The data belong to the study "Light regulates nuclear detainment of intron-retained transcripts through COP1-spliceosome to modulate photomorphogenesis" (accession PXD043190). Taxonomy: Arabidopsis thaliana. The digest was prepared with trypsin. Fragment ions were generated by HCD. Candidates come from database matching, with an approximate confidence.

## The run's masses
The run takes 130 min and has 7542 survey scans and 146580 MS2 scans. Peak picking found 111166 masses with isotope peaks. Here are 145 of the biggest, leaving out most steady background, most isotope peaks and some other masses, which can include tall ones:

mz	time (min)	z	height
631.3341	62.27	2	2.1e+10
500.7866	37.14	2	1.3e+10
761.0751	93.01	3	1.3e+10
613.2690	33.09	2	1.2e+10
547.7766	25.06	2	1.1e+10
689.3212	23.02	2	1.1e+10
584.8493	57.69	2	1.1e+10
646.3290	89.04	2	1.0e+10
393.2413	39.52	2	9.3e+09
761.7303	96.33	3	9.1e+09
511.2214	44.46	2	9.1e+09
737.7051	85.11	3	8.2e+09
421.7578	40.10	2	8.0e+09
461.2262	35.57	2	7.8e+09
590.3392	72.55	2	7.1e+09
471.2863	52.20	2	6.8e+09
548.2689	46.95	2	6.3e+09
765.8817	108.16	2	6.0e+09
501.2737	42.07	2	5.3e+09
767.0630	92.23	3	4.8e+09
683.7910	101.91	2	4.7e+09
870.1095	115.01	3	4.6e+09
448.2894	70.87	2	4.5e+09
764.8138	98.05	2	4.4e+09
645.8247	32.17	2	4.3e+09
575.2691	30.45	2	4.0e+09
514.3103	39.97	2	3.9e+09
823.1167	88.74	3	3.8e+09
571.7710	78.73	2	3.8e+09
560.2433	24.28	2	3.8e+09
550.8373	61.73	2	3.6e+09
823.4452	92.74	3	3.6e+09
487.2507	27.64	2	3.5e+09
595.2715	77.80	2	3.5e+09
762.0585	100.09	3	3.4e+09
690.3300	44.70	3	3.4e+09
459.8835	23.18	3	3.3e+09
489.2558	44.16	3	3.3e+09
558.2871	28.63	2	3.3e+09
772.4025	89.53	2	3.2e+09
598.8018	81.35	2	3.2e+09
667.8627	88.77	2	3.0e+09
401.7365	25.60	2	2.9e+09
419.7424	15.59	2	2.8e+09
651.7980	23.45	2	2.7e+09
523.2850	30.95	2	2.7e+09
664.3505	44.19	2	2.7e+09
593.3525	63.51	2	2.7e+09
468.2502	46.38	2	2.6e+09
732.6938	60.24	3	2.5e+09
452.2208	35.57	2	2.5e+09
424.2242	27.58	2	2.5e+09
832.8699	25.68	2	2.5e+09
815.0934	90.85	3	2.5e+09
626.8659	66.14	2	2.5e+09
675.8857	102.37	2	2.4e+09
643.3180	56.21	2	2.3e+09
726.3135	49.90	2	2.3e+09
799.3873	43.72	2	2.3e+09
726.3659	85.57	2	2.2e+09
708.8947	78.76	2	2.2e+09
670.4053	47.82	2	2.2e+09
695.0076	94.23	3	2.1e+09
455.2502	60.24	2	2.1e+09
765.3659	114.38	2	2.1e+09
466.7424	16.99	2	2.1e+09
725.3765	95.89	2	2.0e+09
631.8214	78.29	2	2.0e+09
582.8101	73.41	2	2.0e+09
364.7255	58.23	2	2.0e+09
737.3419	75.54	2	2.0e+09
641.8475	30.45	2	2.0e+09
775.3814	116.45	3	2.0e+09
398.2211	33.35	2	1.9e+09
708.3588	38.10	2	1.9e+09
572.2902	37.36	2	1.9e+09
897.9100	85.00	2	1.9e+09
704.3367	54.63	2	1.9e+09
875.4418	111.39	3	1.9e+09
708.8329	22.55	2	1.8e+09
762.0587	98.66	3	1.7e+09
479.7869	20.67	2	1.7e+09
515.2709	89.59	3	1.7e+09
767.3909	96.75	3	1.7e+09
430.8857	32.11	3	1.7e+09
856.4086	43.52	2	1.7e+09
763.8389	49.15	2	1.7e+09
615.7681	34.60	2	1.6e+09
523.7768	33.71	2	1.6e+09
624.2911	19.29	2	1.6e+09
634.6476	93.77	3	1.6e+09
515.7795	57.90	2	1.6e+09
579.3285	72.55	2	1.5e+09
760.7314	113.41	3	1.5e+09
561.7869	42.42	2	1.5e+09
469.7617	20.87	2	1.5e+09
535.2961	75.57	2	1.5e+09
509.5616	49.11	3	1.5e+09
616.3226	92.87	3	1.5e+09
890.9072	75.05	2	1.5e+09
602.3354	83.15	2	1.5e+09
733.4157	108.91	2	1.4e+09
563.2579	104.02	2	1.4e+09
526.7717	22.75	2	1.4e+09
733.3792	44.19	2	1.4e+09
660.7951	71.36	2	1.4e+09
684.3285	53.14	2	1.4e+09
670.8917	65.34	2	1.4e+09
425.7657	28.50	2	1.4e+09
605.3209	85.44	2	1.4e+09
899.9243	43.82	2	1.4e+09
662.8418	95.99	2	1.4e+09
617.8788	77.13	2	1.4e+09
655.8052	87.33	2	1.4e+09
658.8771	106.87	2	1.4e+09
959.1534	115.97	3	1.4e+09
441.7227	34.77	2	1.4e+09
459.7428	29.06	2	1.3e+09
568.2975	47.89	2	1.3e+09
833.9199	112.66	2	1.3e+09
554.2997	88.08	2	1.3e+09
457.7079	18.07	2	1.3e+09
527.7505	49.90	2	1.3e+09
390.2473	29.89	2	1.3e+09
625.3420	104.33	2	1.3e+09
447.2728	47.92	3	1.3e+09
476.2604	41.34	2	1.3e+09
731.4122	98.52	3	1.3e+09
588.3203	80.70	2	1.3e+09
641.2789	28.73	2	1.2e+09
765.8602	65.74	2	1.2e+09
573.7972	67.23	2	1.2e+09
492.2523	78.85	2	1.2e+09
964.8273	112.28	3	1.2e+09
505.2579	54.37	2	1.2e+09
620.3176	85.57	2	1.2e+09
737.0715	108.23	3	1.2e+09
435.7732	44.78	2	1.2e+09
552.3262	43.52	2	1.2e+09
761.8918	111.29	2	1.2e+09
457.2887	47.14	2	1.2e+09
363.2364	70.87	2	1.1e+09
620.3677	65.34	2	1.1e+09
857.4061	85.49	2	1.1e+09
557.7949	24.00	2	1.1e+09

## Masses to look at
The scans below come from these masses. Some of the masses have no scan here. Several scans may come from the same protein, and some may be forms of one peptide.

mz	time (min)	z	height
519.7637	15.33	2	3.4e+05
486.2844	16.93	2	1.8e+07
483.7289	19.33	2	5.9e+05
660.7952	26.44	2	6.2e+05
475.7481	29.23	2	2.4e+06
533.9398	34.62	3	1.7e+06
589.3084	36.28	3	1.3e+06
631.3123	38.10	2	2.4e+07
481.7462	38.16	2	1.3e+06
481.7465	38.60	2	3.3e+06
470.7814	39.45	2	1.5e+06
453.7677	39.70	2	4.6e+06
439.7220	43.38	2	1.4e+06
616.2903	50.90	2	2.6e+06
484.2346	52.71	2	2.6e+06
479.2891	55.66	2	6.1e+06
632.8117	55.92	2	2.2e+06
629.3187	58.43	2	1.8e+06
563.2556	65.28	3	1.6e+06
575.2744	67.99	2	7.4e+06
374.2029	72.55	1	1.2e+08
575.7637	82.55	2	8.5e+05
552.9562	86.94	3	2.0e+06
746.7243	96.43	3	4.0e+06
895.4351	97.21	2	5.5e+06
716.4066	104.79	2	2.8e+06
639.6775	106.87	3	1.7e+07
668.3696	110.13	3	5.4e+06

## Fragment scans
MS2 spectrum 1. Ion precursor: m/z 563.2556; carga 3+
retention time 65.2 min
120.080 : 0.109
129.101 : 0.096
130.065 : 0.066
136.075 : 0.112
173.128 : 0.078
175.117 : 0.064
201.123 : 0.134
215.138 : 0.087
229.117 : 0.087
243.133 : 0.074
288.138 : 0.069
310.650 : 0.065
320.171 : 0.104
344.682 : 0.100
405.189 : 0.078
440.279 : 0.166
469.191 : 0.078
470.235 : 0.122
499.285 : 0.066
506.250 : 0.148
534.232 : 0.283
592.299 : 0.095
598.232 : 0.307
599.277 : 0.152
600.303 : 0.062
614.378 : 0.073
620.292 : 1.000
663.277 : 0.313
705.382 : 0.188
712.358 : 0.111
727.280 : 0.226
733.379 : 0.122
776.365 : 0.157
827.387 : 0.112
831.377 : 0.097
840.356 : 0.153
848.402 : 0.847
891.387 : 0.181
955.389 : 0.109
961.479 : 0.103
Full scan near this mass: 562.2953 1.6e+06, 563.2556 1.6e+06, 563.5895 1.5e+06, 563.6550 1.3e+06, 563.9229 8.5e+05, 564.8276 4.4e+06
Peptide candidates:
- RYWNIDLEEM(ox)M(ox)R (prob. 99%)
Source protein: Small ribosomal subunit protein uS2c (rps2, P56797)
Peak assignments:
136.08	imm Y
175.12	y1
201.12	internal ID-CO
215.14	internal LE-CO
229.12	internal ID
243.13	internal LE
310.65	b4²⁺
320.17	b2
405.19	y3-CH4SO
469.19	y3
506.25	b3
534.23	y4-CH4SO
592.30	a4
598.23	y4
620.29	b4
663.28	y5-CH4SO
705.38	a5
727.28	y5
733.38	b5
831.38	b6-NH3
840.36	y6
848.40	b6
891.39	y7-CH4SO
955.39	y7
961.48	b7

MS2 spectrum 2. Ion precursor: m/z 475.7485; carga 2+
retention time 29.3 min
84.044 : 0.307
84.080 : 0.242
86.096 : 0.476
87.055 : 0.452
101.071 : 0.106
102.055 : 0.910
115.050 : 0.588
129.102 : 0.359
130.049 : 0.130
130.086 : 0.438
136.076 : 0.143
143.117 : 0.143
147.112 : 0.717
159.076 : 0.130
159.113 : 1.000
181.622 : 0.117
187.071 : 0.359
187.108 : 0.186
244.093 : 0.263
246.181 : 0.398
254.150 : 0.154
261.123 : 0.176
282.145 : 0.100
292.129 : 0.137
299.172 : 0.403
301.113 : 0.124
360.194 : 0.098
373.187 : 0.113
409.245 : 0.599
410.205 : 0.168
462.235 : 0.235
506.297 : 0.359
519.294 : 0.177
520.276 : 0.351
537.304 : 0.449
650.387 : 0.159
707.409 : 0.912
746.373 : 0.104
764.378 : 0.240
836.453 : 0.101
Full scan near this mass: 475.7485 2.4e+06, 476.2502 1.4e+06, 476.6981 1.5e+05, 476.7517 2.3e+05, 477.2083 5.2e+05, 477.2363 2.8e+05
Peptide candidates:
- GGEGIQYVK (prob. 99%)
Source protein: Jacalin-related lectin 34 (JAL34, O04310)
Peak assignments:
84.04	imm E-H2O
84.08	imm K-NH3
86.10	imm L/I
87.06	a2
101.07	imm Q
102.06	imm E
115.05	b2
129.10	y1-H2O
130.09	y1-NH3
136.08	imm Y
147.11	y1
159.08	internal GE-CO
187.07	internal GE
244.09	b3
246.18	y2
292.13	internal QY
299.17	internal GIQ
301.11	b4
409.25	y3
462.24	internal GIQY
519.29	y4-H2O
520.28	y4-NH3
537.30	y4
650.39	y5
707.41	y6
836.45	y7

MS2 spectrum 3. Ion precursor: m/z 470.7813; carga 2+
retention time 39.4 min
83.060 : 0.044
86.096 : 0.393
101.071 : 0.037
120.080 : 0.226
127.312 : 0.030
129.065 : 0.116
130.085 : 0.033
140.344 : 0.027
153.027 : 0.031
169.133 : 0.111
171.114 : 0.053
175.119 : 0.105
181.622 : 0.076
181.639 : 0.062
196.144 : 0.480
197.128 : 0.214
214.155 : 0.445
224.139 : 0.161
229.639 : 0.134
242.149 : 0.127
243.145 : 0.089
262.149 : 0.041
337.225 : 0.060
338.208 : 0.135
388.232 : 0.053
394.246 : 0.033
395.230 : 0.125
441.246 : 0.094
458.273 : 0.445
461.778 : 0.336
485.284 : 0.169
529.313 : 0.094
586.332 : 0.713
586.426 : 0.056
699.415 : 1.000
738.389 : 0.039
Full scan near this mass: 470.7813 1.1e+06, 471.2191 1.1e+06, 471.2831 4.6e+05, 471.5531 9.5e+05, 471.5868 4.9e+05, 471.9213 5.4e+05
Peptide candidates:
- QILGAPVSR (prob. 99%)
Source protein: Trafficking protein particle complex subunit 13 (AN1_LOCUS11328, A0A654F2Y3)
Peak assignments:
86.10	imm L/I
101.07	a1
129.07	internal GA
169.13	internal PV-CO
171.11	internal LG
175.12	y1
197.13	internal PV
214.16	a2
224.14	b2-H2O
229.64	y4²⁺
242.15	b2
262.15	y2
337.23	b3-H2O
338.21	b3-NH3
394.25	b4-H2O
395.23	b4-NH3
441.25	y4-NH3
458.27	y4
461.78	p-H2O²⁺
529.31	y5
586.33	y6
699.42	y7

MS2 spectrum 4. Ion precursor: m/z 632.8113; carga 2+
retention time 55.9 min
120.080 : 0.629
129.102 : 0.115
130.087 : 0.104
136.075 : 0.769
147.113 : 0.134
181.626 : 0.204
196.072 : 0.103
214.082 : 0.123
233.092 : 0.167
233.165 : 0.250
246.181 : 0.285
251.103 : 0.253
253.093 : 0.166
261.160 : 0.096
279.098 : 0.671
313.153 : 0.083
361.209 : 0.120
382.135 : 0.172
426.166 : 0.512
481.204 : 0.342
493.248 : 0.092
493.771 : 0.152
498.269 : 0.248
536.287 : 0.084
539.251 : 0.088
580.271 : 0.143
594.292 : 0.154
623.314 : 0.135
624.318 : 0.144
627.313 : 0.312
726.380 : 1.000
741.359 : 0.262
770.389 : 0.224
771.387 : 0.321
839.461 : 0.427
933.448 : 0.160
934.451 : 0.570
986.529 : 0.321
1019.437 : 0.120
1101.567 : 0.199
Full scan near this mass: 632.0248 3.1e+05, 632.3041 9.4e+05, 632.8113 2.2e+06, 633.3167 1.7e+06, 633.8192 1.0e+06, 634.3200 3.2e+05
Peptide candidates:
- YDFIVEHDVK (prob. 99%)
Source protein: Trafficking protein particle complex subunit 13 (AN1_LOCUS11328, A0A654F2Y3)
Peak assignments:
120.08	imm F
129.10	y1-H2O
130.09	y1-NH3
136.08	imm Y
147.11	y1
233.17	internal FI-CO
246.18	y2
251.10	a2
253.09	internal HD
261.16	internal FI
279.10	b2
361.21	y3
382.14	internal EHD
426.17	b3
481.20	internal VEHD
493.77	y8²⁺
498.27	y4
539.25	b4
627.31	y5
726.38	y6
839.46	y7
986.53	y8
1019.44	b8
1101.57	y9

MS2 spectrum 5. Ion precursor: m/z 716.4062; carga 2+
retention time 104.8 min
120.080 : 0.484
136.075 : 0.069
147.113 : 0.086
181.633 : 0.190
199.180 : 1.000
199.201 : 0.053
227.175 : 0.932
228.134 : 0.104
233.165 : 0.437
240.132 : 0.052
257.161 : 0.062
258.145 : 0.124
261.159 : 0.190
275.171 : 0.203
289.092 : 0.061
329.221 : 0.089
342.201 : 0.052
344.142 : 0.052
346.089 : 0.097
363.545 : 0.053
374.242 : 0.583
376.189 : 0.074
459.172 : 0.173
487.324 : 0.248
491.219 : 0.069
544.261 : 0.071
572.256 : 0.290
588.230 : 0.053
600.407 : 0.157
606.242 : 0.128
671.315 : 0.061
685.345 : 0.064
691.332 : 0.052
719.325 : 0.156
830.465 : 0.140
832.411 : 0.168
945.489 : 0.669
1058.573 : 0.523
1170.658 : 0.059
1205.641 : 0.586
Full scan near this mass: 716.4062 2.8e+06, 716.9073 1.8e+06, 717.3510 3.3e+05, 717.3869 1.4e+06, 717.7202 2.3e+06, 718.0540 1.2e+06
Peptide candidates:
- ILFLDDDIIVQK (prob. 99%)
Source protein: Polygalacturonate 4-alpha-galacturonosyltransferase (GAUT1, Q9LE59)
Peak assignments:
120.08	imm F
147.11	y1
199.18	a2
227.18	b2
228.13	internal VQ
233.17	internal LF-CO
257.16	y2-H2O
258.15	y2-NH3
261.16	internal LF
275.17	y2
342.20	internal DII
344.14	internal LDD
346.09	internal DDD
374.24	b3
376.19	internal FLD
459.17	internal LDDD
487.32	b4
600.41	y5
830.47	y7
832.41	b7
945.49	b8
1058.57	b9
1205.64	y10

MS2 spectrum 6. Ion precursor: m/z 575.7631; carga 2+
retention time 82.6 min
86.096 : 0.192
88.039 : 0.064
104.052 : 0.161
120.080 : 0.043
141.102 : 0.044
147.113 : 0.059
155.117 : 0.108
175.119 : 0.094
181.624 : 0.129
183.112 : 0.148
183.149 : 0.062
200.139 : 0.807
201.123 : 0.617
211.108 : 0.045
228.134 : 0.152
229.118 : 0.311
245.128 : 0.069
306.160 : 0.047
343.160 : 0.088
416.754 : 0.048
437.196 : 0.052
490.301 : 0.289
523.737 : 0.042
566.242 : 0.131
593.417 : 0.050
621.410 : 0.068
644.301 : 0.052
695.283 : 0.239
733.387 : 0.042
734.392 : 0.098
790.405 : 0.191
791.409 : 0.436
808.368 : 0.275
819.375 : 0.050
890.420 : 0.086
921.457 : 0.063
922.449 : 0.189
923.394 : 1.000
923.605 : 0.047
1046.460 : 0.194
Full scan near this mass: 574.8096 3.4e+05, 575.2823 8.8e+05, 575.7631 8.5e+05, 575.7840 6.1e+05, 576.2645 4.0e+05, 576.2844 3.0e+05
Peptide candidates:
- NIDLEEMMR (prob. 99%)
Source protein: Small ribosomal subunit protein uS2c (rps2, P56797)
Peak assignments:
86.10	imm L/I
88.04	imm D
104.05	imm M
175.12	y1
200.14	a2
201.12	internal ID-CO
211.11	b2-NH3
228.13	b2
229.12	internal ID
306.16	y2
343.16	b3
437.20	y3
566.24	y4
695.28	y5
808.37	y6
923.39	y7

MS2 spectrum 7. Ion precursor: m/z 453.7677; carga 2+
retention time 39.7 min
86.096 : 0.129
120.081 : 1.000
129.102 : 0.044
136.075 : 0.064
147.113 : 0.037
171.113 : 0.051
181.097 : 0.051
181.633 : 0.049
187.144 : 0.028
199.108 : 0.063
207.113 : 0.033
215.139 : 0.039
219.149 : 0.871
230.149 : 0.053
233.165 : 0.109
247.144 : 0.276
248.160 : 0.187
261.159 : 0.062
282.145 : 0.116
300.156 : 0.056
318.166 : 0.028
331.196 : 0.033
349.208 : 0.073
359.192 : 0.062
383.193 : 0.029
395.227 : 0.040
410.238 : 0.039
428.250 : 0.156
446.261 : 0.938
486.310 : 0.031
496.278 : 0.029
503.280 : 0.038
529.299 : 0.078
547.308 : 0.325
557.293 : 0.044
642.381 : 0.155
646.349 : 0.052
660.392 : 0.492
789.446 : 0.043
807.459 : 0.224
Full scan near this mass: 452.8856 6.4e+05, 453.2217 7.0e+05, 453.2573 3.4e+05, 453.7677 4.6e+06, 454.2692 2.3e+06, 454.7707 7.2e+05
Peptide candidates:
- VFLTPTTK (prob. 99%)
Source protein: Glutamate synthase 1 [NADH], chloroplastic (GLT1, Q9LV03)
Peak assignments:
86.10	imm L/I
120.08	imm F
129.10	y1-H2O
147.11	y1
171.11	internal TP-CO
181.10	internal TP-H2O
187.14	internal LT-CO
199.11	internal TP
215.14	internal LT
219.15	a2
230.15	y2-H2O
233.17	internal FL-CO
247.14	b2
248.16	y2
261.16	internal FL
282.15	internal TPT-H2O
300.16	internal TPT
331.20	y3-H2O
349.21	y3
395.23	y7-H2O²⁺
428.25	y4-H2O
446.26	y4
529.30	y5-H2O
547.31	y5
642.38	y6-H2O
660.39	y6
789.45	y7-H2O
807.46	y7

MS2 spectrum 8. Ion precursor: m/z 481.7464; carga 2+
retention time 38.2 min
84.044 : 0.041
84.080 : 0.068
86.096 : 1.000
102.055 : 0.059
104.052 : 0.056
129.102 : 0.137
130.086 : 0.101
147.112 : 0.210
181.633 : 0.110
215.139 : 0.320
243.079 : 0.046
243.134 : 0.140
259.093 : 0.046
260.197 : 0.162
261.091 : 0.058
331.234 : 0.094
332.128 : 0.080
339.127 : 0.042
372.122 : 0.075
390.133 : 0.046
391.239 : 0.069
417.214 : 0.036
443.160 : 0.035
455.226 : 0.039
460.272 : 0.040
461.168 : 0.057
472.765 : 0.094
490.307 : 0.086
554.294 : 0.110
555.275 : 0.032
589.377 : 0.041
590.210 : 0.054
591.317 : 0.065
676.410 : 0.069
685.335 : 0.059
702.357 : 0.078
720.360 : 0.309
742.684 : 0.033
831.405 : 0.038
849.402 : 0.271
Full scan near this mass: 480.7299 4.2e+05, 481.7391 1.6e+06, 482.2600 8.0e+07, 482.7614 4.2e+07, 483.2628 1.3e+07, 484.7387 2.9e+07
Peptide candidates:
- IEEMEAIK (prob. 99%)
Source protein: Glutamate synthase 1 [NADH], chloroplastic (GLT1, Q9LV03)
Peak assignments:
84.04	imm E-H2O
84.08	imm K-NH3
86.10	imm L/I
102.06	imm E
104.05	imm M
129.10	y1-H2O
130.09	y1-NH3
147.11	y1
215.14	a2
243.08	internal EM-H2O
243.13	b2
259.09	internal EE
260.20	y2
261.09	internal EM
331.23	y3
332.13	internal MEA
372.12	internal EEM-H2O
390.13	internal EEM
460.27	y4
461.17	internal EMEA
591.32	y5
720.36	y6
849.40	y7

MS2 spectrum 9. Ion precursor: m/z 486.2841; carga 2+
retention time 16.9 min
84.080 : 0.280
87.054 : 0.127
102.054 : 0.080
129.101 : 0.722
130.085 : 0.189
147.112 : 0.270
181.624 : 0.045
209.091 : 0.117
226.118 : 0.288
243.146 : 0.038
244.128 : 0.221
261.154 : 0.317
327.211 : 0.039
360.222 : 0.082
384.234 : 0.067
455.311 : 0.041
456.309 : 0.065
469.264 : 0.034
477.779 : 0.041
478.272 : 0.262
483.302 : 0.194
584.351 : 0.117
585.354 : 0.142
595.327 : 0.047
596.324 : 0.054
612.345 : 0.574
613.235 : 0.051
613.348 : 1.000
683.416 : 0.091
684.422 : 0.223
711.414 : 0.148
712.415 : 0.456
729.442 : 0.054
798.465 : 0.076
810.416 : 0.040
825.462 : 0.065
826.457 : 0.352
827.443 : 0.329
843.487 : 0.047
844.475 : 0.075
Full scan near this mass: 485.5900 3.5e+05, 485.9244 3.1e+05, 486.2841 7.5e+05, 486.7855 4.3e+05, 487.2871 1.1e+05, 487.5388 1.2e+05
Peptide candidates:
- RAVGVEVNK (prob. 99%)
Source protein: Large ribosomal subunit protein eL21z/eL21y (RPL21A, Q43291) (or a close relative)
Peak assignments:
84.08	imm K-NH3
87.05	imm N
102.05	imm E
129.10	y1-H2O
130.09	y1-NH3
147.11	y1
243.15	y2-H2O
244.13	y2-NH3
261.15	y2
327.21	b3
360.22	y3
384.23	b4
483.30	b5
584.35	a6
612.35	b6
683.42	a7
711.41	b7
825.46	b8

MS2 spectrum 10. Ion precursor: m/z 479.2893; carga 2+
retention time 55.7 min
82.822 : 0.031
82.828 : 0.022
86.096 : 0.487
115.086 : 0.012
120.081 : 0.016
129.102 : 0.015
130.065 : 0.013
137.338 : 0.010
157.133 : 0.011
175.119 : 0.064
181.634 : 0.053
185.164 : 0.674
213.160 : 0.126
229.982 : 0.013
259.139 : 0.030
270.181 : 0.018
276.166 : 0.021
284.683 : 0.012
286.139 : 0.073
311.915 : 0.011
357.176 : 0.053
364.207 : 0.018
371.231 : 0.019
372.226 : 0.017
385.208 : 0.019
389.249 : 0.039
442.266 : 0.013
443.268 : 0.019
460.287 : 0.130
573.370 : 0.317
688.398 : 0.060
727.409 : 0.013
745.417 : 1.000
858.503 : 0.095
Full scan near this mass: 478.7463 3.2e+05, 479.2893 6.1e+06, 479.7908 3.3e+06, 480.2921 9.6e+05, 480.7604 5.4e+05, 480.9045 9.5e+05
Peptide candidates:
- VIGDIAITR (prob. 99%)
Source protein: Glutamate synthase 1 [NADH], chloroplastic (GLT1, Q9LV03)
Peak assignments:
86.10	imm L/I
175.12	y1
185.16	a2
213.16	b2
259.14	y2-NH3
270.18	b3
276.17	y2
286.14	internal IGD
357.18	internal GDIA
364.21	y7-H2O²⁺
372.23	y3-NH3
385.21	b4
389.25	y3
460.29	y4
573.37	y5
688.40	y6
727.41	y7-H2O
745.42	y7
858.50	y8

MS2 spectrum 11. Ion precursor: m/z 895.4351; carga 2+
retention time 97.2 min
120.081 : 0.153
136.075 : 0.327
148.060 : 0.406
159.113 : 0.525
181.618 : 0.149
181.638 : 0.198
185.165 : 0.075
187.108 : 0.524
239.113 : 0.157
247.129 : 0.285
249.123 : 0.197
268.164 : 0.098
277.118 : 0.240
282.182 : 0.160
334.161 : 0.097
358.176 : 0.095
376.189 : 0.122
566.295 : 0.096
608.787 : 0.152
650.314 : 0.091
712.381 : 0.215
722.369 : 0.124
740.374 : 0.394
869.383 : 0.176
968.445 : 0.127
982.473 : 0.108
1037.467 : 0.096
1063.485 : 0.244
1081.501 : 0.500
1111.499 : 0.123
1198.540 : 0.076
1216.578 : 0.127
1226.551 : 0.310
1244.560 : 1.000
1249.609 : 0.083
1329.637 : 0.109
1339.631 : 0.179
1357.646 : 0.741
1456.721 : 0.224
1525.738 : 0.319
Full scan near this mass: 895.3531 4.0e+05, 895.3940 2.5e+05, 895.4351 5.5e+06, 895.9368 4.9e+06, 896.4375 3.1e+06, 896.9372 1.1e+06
Peptide candidates:
- EFVINHPDEYLVSVE (prob. 99%)
Source protein: Jacalin-related lectin 34 (JAL34, O04310)
Peak assignments:
120.08	imm F
136.08	imm Y
148.06	y1
159.11	internal VS-CO
187.11	internal VS
247.13	y2
249.12	a2
277.12	b2
334.16	y3
358.18	b3-H2O
376.19	b3
712.38	a6
722.37	b6-H2O
740.37	b6
1063.49	b9-H2O
1081.50	b9
1226.55	b10-H2O
1244.56	b10
1339.63	b11-H2O
1357.65	b11
1456.72	b12
1525.74	b13-H2O

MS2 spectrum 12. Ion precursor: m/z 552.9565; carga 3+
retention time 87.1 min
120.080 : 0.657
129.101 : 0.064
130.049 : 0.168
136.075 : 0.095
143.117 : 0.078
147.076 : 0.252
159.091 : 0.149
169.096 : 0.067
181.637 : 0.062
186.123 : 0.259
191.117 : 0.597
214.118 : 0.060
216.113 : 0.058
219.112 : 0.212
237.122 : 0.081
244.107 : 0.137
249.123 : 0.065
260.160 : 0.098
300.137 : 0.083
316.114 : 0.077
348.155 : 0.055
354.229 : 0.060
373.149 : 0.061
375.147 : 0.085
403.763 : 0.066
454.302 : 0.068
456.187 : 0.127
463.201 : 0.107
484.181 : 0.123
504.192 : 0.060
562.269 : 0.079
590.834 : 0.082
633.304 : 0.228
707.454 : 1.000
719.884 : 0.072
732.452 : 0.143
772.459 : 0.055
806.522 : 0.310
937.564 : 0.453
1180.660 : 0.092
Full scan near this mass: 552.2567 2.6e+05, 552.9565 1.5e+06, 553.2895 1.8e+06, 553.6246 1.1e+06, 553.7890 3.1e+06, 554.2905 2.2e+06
Peptide candidates:
- AFEEGWMVPRPPLK (prob. 99%)
Source protein: Glutamate synthase 1 [NADH], chloroplastic (GLT1, Q9LV03)
Peak assignments:
120.08	imm F
129.10	y1-H2O
159.09	imm W
191.12	a2
216.11	internal GW-CO
219.11	b2
244.11	internal GW
316.11	internal EEG
348.16	b3
354.23	y6²⁺
373.15	internal EGW
375.15	internal GWM
403.76	y7²⁺
454.30	y4
504.19	internal EGWM
590.83	y10²⁺
707.45	y6
719.88	y12²⁺
806.52	y7
937.56	y8
1180.66	y10

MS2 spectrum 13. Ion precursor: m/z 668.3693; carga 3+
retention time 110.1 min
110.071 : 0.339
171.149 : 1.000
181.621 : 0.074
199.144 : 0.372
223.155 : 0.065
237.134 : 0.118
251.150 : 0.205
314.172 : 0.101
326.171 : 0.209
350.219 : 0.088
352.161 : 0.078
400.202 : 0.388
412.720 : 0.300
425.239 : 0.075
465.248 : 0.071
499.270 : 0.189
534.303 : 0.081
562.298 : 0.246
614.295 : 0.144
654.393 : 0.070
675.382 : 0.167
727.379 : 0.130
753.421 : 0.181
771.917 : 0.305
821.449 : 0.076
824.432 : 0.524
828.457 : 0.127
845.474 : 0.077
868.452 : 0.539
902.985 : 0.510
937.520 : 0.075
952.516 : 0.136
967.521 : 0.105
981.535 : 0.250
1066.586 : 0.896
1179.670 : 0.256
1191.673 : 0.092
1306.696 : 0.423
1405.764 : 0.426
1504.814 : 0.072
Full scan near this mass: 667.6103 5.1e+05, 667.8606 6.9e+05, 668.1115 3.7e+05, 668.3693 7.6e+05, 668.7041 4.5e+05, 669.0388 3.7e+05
Peptide candidates: no reliable match

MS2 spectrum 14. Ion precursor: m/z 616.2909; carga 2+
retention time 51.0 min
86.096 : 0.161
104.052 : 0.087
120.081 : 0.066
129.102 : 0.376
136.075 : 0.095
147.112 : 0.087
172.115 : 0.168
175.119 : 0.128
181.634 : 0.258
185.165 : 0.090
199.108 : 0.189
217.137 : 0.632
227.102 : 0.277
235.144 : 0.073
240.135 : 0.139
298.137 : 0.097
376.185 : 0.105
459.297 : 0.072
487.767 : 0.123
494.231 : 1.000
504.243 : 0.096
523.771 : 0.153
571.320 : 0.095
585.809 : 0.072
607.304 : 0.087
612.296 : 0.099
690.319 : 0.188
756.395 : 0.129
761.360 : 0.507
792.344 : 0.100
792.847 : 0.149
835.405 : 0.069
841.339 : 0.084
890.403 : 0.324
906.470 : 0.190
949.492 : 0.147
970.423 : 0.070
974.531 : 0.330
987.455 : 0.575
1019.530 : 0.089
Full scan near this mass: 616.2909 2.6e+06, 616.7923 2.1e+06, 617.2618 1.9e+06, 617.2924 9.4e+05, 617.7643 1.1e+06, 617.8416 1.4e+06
Peptide candidates:
- MIPEAWQNDK (prob. 99%)
Source protein: Glutamate synthase 1 [NADH], chloroplastic (GLT1, Q9LV03)
Peak assignments:
86.10	imm L/I
104.05	imm M
129.10	y1-H2O
147.11	y1
199.11	internal PE-CO
217.14	a2
227.10	internal PE
376.19	y3
494.23	y8²⁺
504.24	y4
690.32	y5
761.36	y6
890.40	y7
970.42	y8-NH3
987.46	y8

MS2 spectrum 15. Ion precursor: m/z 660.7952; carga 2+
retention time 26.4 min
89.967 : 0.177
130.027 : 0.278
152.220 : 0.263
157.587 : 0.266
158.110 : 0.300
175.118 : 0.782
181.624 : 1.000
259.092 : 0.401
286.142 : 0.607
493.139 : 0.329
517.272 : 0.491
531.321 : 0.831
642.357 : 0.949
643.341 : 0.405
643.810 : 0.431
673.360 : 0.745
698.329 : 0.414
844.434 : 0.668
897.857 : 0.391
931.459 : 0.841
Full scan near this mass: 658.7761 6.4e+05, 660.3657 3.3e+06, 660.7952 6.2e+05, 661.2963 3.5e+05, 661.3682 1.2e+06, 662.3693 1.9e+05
Peptide candidates:
- EEMSGNGVAAEAR (prob. 99%)
Source protein: Glutamate synthase 1 [NADH], chloroplastic (GLT1, Q9LV03)
Peak assignments:
175.12	y1
259.09	b2
517.27	y5
673.36	y7
844.43	y9
931.46	y10

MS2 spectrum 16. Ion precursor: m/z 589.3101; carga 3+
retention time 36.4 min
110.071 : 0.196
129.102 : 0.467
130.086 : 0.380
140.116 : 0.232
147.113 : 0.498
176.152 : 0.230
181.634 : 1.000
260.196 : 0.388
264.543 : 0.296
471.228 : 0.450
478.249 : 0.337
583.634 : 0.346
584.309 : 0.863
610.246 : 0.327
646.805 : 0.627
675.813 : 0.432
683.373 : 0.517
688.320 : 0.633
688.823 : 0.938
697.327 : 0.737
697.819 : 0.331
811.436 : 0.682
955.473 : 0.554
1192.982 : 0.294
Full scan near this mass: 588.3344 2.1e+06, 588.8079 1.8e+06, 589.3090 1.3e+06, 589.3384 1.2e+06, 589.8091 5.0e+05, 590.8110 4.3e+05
Peptide candidates:
- RANELVQHNDDTILK (prob. 99%)
Source protein: Polygalacturonate 4-alpha-galacturonosyltransferase (GAUT1, Q9LE59)
Peak assignments:
110.07	imm H
129.10	y1-H2O
130.09	y1-NH3
147.11	y1
260.20	y2
471.23	b4
478.25	y8²⁺
583.63	p-NH3³⁺
584.31	b5
646.81	b11²⁺
683.37	b6
688.32	b12-H2O²⁺
688.82	b12-NH3²⁺
697.33	b12²⁺
811.44	b7
955.47	y8

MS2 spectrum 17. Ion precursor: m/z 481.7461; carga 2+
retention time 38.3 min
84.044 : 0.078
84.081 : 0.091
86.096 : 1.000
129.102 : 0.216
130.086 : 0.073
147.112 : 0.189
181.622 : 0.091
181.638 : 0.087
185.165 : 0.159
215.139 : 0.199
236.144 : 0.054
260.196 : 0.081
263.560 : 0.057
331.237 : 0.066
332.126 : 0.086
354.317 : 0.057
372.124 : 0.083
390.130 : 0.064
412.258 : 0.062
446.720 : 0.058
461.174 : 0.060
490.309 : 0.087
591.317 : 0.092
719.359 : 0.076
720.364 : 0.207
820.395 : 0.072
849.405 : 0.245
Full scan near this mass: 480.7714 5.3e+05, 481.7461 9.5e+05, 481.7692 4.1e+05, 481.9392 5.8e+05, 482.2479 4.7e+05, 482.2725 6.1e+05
The same precursor as scan 8 and at about the same time. The peaks in common include scan 8's y1, y2, y3, y5, y6 and y7.
Peptide candidates:
- IEEMEAIK (prob. 99%)
Source protein: Glutamate synthase 1 [NADH], chloroplastic (GLT1, Q9LV03)
Peak assignments:
84.04	imm E-H2O
84.08	imm K-NH3
86.10	imm L/I
129.10	y1-H2O
130.09	y1-NH3
147.11	y1
215.14	a2
260.20	y2
331.24	y3
332.13	internal MEA
591.32	y5
720.36	y6
849.41	y7

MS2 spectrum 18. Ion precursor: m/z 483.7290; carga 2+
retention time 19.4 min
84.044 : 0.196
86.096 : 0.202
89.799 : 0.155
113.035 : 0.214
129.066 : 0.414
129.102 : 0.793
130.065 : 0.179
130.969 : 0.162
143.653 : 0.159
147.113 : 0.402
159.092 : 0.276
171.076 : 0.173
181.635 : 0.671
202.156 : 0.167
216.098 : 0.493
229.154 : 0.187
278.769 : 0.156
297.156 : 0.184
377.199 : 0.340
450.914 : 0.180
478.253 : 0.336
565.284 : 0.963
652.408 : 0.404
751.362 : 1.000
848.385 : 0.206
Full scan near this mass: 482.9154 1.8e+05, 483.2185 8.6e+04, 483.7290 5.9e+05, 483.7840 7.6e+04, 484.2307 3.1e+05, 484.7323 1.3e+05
Peptide candidates:
- TNWSTTEK (prob. 99%)
Source protein: Small ribosomal subunit protein uS2c (rps2, P56797)
Peak assignments:
84.04	imm E-H2O
129.10	y1-H2O
147.11	y1
159.09	imm W
216.10	b2
377.20	y3
478.25	y4
565.28	y5
751.36	y6
848.39	y7-NH3

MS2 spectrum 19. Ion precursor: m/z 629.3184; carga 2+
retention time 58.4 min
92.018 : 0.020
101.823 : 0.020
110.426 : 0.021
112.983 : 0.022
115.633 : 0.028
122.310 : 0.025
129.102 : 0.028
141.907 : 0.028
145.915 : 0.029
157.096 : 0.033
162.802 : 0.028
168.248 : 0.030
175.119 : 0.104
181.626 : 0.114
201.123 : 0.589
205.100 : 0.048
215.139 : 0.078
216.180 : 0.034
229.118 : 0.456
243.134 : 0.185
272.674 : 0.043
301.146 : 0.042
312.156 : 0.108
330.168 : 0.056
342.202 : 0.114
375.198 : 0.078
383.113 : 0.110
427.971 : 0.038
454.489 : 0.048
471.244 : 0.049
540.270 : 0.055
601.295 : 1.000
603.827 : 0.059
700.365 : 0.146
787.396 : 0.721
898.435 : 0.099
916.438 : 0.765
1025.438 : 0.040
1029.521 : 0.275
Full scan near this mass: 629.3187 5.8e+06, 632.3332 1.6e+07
Peptide candidates:
- DIIESVPEAER (prob. 99%)
Source protein: Glutamate synthase 1 [NADH], chloroplastic (GLT1, Q9LV03)
Peak assignments:
175.12	y1
201.12	a2
215.14	internal IE-CO
229.12	b2
243.13	internal IE
301.15	y5²⁺
312.16	internal IES-H2O
330.17	internal IES
342.20	b3
375.20	y3
471.24	b4
540.27	b5-H2O
601.30	y5
700.37	y6
787.40	y7
898.44	y8-H2O
916.44	y8
1029.52	y9

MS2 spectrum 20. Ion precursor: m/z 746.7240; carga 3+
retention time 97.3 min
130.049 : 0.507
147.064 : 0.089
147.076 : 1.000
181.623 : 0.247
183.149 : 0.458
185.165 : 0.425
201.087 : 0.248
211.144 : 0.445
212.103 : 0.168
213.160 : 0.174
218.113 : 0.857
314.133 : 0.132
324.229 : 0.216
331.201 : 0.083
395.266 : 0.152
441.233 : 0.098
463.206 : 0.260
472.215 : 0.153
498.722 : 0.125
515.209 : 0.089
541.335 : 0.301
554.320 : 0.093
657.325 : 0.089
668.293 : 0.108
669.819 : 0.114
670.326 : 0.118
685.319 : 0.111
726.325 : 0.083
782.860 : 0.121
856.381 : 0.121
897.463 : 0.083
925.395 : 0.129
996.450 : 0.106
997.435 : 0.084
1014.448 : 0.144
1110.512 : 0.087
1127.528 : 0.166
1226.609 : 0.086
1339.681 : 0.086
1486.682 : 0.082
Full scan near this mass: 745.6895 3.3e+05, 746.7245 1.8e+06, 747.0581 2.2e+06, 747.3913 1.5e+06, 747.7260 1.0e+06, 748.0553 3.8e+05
Peptide candidates:
- LVPTDNSGLGNSALQTEPIIAQ (prob. 90%)
Source protein: Glutamate synthase 1 [NADH], chloroplastic (GLT1, Q9LV03)
Peak assignments:
130.05	y1-NH3
147.08	y1
183.15	internal PI-CO
185.17	a2
201.09	y2-NH3
211.14	internal PI
213.16	b2
218.11	y2
314.13	internal PTD
324.23	internal PII
331.20	y3
395.27	internal PIIA
441.23	internal TEPI
515.21	internal PTDNS
541.34	y5
897.46	b9
1226.61	b13
1339.68	b14

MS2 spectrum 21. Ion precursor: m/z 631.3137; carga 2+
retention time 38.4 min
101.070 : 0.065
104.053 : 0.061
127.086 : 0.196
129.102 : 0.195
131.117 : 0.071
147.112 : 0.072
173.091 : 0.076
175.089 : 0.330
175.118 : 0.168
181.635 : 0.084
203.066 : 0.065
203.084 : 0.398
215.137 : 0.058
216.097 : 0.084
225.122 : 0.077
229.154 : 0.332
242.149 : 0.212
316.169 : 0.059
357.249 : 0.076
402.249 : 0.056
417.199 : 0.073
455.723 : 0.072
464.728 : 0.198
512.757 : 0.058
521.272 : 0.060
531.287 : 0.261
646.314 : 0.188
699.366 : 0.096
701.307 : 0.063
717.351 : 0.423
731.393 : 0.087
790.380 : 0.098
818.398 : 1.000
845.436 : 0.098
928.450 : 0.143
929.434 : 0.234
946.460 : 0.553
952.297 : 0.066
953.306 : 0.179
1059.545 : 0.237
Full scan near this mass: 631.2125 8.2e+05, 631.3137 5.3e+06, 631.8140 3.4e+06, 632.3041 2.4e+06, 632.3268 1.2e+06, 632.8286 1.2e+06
Peptide candidates:
- AMLQTADEQVR (prob. 99%)
Source protein: Polygalacturonate 4-alpha-galacturonosyltransferase (GAUT1, Q9LE59)
Peak assignments:
101.07	imm Q
104.05	imm M
173.09	internal TA
175.09	a2
175.12	y1
203.08	b2
242.15	internal LQ
316.17	b3
402.25	y3
464.73	y8-H2O²⁺
521.27	y9-H2O²⁺
531.29	y4
646.31	y5
717.35	y6
818.40	y7
928.45	y8-H2O
929.43	y8-NH3
946.46	y8
1059.55	y9

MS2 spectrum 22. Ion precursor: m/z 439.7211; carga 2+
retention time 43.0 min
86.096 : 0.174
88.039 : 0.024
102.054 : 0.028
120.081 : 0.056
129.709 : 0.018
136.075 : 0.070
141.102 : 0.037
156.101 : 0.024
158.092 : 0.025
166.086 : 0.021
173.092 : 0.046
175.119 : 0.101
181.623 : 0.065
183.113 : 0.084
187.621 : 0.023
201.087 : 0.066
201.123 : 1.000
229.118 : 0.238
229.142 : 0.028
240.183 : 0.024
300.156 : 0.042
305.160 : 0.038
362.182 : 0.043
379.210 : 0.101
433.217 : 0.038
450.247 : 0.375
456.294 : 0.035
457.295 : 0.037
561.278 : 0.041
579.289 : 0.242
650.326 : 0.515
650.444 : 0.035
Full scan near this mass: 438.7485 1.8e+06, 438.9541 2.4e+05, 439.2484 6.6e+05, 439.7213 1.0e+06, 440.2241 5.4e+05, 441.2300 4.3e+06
Peptide candidates:
- DLAEAGFR (prob. 99%)
Source protein: Alpha/beta-Hydrolases superfamily protein (MAGL15, A0A1P8B9I4)
Peak assignments:
86.10	imm L/I
88.04	a1
102.05	imm E
120.08	imm F
158.09	y1-NH3
173.09	internal AE-CO
175.12	y1
201.09	internal AE
201.12	a2
229.12	b2
300.16	b3
305.16	y2-NH3
362.18	y3-NH3
379.21	y3
433.22	y4-NH3
450.25	y4
561.28	y5-H2O
579.29	y5
650.33	y6

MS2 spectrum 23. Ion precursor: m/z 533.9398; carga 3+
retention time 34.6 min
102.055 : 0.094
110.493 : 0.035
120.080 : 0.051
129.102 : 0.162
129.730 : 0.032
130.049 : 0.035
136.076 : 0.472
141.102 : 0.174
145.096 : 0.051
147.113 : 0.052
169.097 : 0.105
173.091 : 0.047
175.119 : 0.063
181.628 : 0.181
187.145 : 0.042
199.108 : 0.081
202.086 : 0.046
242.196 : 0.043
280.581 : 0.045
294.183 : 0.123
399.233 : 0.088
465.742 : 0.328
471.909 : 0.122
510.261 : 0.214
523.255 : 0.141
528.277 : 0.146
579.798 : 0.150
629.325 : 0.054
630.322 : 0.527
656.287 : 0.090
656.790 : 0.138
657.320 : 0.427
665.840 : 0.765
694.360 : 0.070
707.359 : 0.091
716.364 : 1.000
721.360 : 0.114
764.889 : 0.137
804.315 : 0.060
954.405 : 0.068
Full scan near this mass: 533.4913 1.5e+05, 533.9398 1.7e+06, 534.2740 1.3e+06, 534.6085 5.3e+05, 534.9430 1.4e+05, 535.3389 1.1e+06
Peptide candidates:
- APTATLDNNEELRR (prob. 99%)
Source protein: Alpha/beta-Hydrolases superfamily protein (MAGL15, A0A1P8B9I4)
Peak assignments:
102.06	imm E
141.10	a2
145.10	internal TA-CO
169.10	b2
173.09	internal TA
175.12	y1
199.11	internal PT
399.23	internal ELR
465.74	y7²⁺
510.26	y13³⁺
523.26	y8²⁺
528.28	internal EELR
579.80	y9²⁺
630.32	y10²⁺
665.84	y11²⁺
707.36	y12-H2O²⁺
716.36	y12²⁺
764.89	y13²⁺

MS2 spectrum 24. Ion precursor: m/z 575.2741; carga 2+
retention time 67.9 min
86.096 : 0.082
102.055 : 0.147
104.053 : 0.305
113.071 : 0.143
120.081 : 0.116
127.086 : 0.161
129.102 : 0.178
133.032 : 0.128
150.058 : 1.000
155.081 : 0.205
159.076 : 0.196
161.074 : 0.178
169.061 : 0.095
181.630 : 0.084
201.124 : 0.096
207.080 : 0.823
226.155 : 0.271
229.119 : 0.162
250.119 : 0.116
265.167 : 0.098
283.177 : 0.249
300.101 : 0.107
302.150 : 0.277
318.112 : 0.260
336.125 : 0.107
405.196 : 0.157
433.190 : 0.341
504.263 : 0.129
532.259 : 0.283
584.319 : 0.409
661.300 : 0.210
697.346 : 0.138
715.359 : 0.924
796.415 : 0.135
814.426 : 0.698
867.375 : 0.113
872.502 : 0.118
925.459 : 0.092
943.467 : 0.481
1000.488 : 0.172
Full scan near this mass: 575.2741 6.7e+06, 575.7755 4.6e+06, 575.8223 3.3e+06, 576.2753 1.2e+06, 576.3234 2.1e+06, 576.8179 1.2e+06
Peptide candidates:
- GPKPGFMVEGM (prob. 99%)
Source protein: Large ribosomal subunit protein eL21z/eL21y (RPL21A, Q43291) (or a close relative)
Peak assignments:
102.06	imm E
104.05	imm M
120.08	imm F
127.09	a2
150.06	y1
155.08	b2
201.12	internal VE-CO
207.08	y2
226.16	internal PK
229.12	internal VE
265.17	b3-H2O
283.18	b3
302.15	internal PGF
318.11	y3-H2O
336.13	y3
433.19	internal PGFM
532.26	internal PGFMV
584.32	b6
661.30	internal PGFMVE
697.35	b7-H2O
715.36	b7
796.42	b8-H2O
814.43	b8
867.38	y8
925.46	b9-H2O
943.47	b9
1000.49	b10

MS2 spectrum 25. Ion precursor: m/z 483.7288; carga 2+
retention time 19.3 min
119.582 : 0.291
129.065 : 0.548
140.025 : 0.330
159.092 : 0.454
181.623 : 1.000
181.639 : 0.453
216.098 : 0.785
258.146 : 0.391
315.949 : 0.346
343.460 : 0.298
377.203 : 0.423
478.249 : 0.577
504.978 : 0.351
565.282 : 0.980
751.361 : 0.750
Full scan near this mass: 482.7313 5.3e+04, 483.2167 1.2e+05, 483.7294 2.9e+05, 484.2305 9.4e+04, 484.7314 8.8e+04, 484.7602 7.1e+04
Same precursor as scan 18 and at about the same time. Recurring here: that scan's b2, y3, y4, y5 and y6.
Peptide candidates:
- TNWSTTEK (prob. 99%)
Source protein: Small ribosomal subunit protein uS2c (rps2, P56797)
Peak assignments:
159.09	imm W
216.10	b2
258.15	y2-H2O
377.20	y3
478.25	y4
565.28	y5
751.36	y6

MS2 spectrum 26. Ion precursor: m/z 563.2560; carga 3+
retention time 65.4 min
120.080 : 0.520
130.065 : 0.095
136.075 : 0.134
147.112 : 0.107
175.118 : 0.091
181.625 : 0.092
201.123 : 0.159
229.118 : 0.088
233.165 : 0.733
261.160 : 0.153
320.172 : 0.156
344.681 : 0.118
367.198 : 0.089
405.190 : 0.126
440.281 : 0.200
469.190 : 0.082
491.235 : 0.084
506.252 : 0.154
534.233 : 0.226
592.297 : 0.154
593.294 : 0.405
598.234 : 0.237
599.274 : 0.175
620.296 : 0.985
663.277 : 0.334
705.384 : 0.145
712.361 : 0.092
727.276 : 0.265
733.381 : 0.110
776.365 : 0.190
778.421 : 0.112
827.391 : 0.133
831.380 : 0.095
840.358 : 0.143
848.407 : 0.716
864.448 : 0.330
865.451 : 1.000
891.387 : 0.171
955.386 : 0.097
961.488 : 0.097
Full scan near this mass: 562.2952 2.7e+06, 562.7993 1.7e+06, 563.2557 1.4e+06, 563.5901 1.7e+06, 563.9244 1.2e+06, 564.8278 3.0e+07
The same precursor as scan 1 and at about the same time. Recurring here: that scan's b6, b7, y1, y3, y4, y5, y6 and y7.
Peptide candidates:
- RYWNIDLEEM(ox)M(ox)R (prob. 99%)
Source protein: Small ribosomal subunit protein uS2c (rps2, P56797)
Peak assignments:
136.08	imm Y
175.12	y1
320.17	b2
367.20	b5²⁺
405.19	y3-CH4SO
469.19	y3
506.25	b3
534.23	y4-CH4SO
592.30	a4
598.23	y4
620.30	b4
663.28	y5-CH4SO
705.38	a5
727.28	y5
733.38	b5
776.37	y6-CH4SO
831.38	b6-NH3
840.36	y6
848.41	b6
891.39	y7-CH4SO
955.39	y7
961.49	b7

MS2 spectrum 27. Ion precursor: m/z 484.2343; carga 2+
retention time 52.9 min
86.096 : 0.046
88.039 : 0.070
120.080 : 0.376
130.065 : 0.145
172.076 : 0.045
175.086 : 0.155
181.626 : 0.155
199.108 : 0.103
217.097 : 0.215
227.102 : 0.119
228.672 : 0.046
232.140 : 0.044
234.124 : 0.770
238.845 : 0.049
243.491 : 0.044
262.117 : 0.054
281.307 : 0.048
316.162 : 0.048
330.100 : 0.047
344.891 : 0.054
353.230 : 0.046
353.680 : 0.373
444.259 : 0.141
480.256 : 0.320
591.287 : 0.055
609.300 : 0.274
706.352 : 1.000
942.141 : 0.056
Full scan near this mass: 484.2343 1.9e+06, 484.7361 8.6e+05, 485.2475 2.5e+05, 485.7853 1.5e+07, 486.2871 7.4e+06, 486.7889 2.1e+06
Peptide candidates:
- NFPEFTGR (prob. 98%)
Source protein: Glutamate synthase 1 [NADH], chloroplastic (GLT1, Q9LV03)
Peak assignments:
120.08	imm F
199.11	internal PE-CO
227.10	internal PE
232.14	y2
234.12	a2
262.12	b2
316.16	y3-NH3
353.68	y6²⁺
480.26	y4
591.29	y5-H2O
609.30	y5
706.35	y6

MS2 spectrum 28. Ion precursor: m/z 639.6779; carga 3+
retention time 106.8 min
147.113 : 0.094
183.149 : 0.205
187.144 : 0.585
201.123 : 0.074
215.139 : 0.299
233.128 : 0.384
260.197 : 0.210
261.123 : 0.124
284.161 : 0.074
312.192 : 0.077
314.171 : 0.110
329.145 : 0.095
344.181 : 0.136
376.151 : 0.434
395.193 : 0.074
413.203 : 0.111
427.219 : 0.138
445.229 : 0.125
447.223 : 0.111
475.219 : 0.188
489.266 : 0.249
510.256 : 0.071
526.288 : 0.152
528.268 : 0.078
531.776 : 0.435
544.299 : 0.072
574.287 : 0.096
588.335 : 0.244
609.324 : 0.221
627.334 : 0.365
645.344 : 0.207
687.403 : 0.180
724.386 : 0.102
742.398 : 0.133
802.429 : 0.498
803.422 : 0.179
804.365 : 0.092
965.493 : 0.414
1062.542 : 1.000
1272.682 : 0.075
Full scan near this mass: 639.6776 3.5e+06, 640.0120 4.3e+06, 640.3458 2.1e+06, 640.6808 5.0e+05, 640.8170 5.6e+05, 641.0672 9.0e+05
Peptide candidates:
- TLETVTPIPYDVVNDLK (prob. 99%)
Source protein: Large ribosomal subunit protein eL21z/eL21y (RPL21A, Q43291) (or a close relative)
Peak assignments:
147.11	y1
187.14	a2
201.12	internal TV
215.14	b2
233.13	internal PY-CO
260.20	y2
261.12	internal PY
312.19	internal TPI
314.17	internal DVV
329.15	internal VND
344.18	b3
376.15	internal PYD
427.22	b4-H2O
445.23	b4
475.22	internal PYDV
489.27	y4
526.29	b5-H2O
531.78	y9²⁺
544.30	b5
574.29	internal PYDVV
588.34	y5
627.33	b6-H2O
645.34	b6
687.40	y6
724.39	b7-H2O
742.40	b7
802.43	y7
965.49	y8
1062.54	y9
1272.68	y11

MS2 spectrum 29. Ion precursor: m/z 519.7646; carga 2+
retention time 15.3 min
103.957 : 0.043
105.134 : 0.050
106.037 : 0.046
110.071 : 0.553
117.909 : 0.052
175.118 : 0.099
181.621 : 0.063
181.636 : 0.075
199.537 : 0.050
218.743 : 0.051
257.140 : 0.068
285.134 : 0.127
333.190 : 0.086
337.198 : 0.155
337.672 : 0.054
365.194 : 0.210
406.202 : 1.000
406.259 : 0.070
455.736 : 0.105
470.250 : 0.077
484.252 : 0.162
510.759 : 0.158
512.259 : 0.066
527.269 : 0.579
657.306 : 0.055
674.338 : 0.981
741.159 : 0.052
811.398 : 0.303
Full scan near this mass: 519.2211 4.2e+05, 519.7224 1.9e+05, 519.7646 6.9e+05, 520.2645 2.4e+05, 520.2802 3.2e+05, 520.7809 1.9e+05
Peptide candidates:
- AGVHFGHGTR (prob. 99%)
Source protein: Small ribosomal subunit protein uS2c (rps2, P56797)
Peak assignments:
110.07	imm H
175.12	y1
257.14	internal HF-CO
285.13	internal HF
333.19	y3
337.20	a4
337.67	y6²⁺
365.19	b4
406.20	y7²⁺
455.74	y8²⁺
470.25	y4
484.25	y9²⁺
510.76	p-H2O²⁺
512.26	b5
527.27	y5
657.31	y6-NH3
674.34	y6
811.40	y7

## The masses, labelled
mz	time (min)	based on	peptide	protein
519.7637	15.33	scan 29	AGVHFGHGTR	rps2
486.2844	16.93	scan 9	RAVGVEVNK	RPL21A (or a close relative)
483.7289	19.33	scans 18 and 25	TNWSTTEK	rps2
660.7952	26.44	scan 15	EEMSGNGVAAEAR	GLT1
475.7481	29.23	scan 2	GGEGIQYVK	JAL34
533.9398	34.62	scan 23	APTATLDNNEELRR	MAGL15
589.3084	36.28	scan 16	RANELVQHNDDTILK	GAUT1
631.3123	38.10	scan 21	AMLQTADEQVR	GAUT1
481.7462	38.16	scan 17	IEEMEAIK	GLT1
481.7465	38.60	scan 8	IEEMEAIK	GLT1
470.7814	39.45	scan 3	QILGAPVSR	Trafficking protein particle complex subunit 13 (A0A654F2Y3)
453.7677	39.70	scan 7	VFLTPTTK	GLT1
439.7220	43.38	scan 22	DLAEAGFR	MAGL15
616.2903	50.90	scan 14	MIPEAWQNDK	GLT1
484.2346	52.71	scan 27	NFPEFTGR	GLT1
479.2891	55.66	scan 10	VIGDIAITR	GLT1
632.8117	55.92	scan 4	YDFIVEHDVK	Trafficking protein particle complex subunit 13 (A0A654F2Y3)
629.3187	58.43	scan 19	DIIESVPEAER	GLT1
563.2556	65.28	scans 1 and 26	RYWNIDLEEM(ox)M(ox)R	rps2
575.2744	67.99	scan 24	GPKPGFMVEGM	RPL21A (or a close relative)
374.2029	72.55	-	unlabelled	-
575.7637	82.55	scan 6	NIDLEEMMR	rps2
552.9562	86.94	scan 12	AFEEGWMVPRPPLK	GLT1
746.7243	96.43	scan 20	LVPTDNSGLGNSALQTEPIIAQ	GLT1
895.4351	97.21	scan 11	EFVINHPDEYLVSVE	JAL34
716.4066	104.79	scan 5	ILFLDDDIIVQK	GAUT1
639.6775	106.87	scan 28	TLETVTPIPYDVVNDLK	RPL21A (or a close relative)
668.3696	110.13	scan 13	unlabelled	-

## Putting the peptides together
- Scans 1, 6, 18, 25, 26 and 29: 4 peptides of Small ribosomal subunit protein uS2c (rps2, P56797). These scans cover residues 4-25 and 106-113 of its 236 residues.
- Scans 2 and 11: 2 peptides of Jacalin-related lectin 34 (JAL34, O04310). These scans cover residues 284-292 and 318-332 of its 705 residues.
- Scans 3 and 4: 2 peptides of Trafficking protein particle complex subunit 13 (AN1_LOCUS11328, A0A654F2Y3). These scans cover residues 154-163 and 346-354 of its 468 residues.
- Scans 5, 16 and 21: 3 peptides of Polygalacturonate 4-alpha-galacturonosyltransferase (GAUT1, Q9LE59). These scans cover residues 168-182, 301-311 and 494-505 of its 673 residues.
- Scans 7, 8, 10, 12, 14, 15, 17, 19, 20 and 27: 9 peptides of Glutamate synthase 1 [NADH], chloroplastic (GLT1, Q9LV03). These scans cover residues 225-254, 423-432, 554-564, 695-702, 1111-1119, 1680-1692, 1790-1797 and 1829-1842 of its 2208 residues.
- Scans 9, 24 and 28: 3 peptides of Large ribosomal subunit protein eL21z/eL21y (RPL21A, Q43291). These scans cover residues 70-78 and 134-161 of its 164 residues. Each could also come from a close relative.
- Scans 22 and 23: 2 peptides of Alpha/beta-Hydrolases superfamily protein (MAGL15, A0A1P8B9I4). These scans cover residues 34-47 and 256-263 of its 383 residues.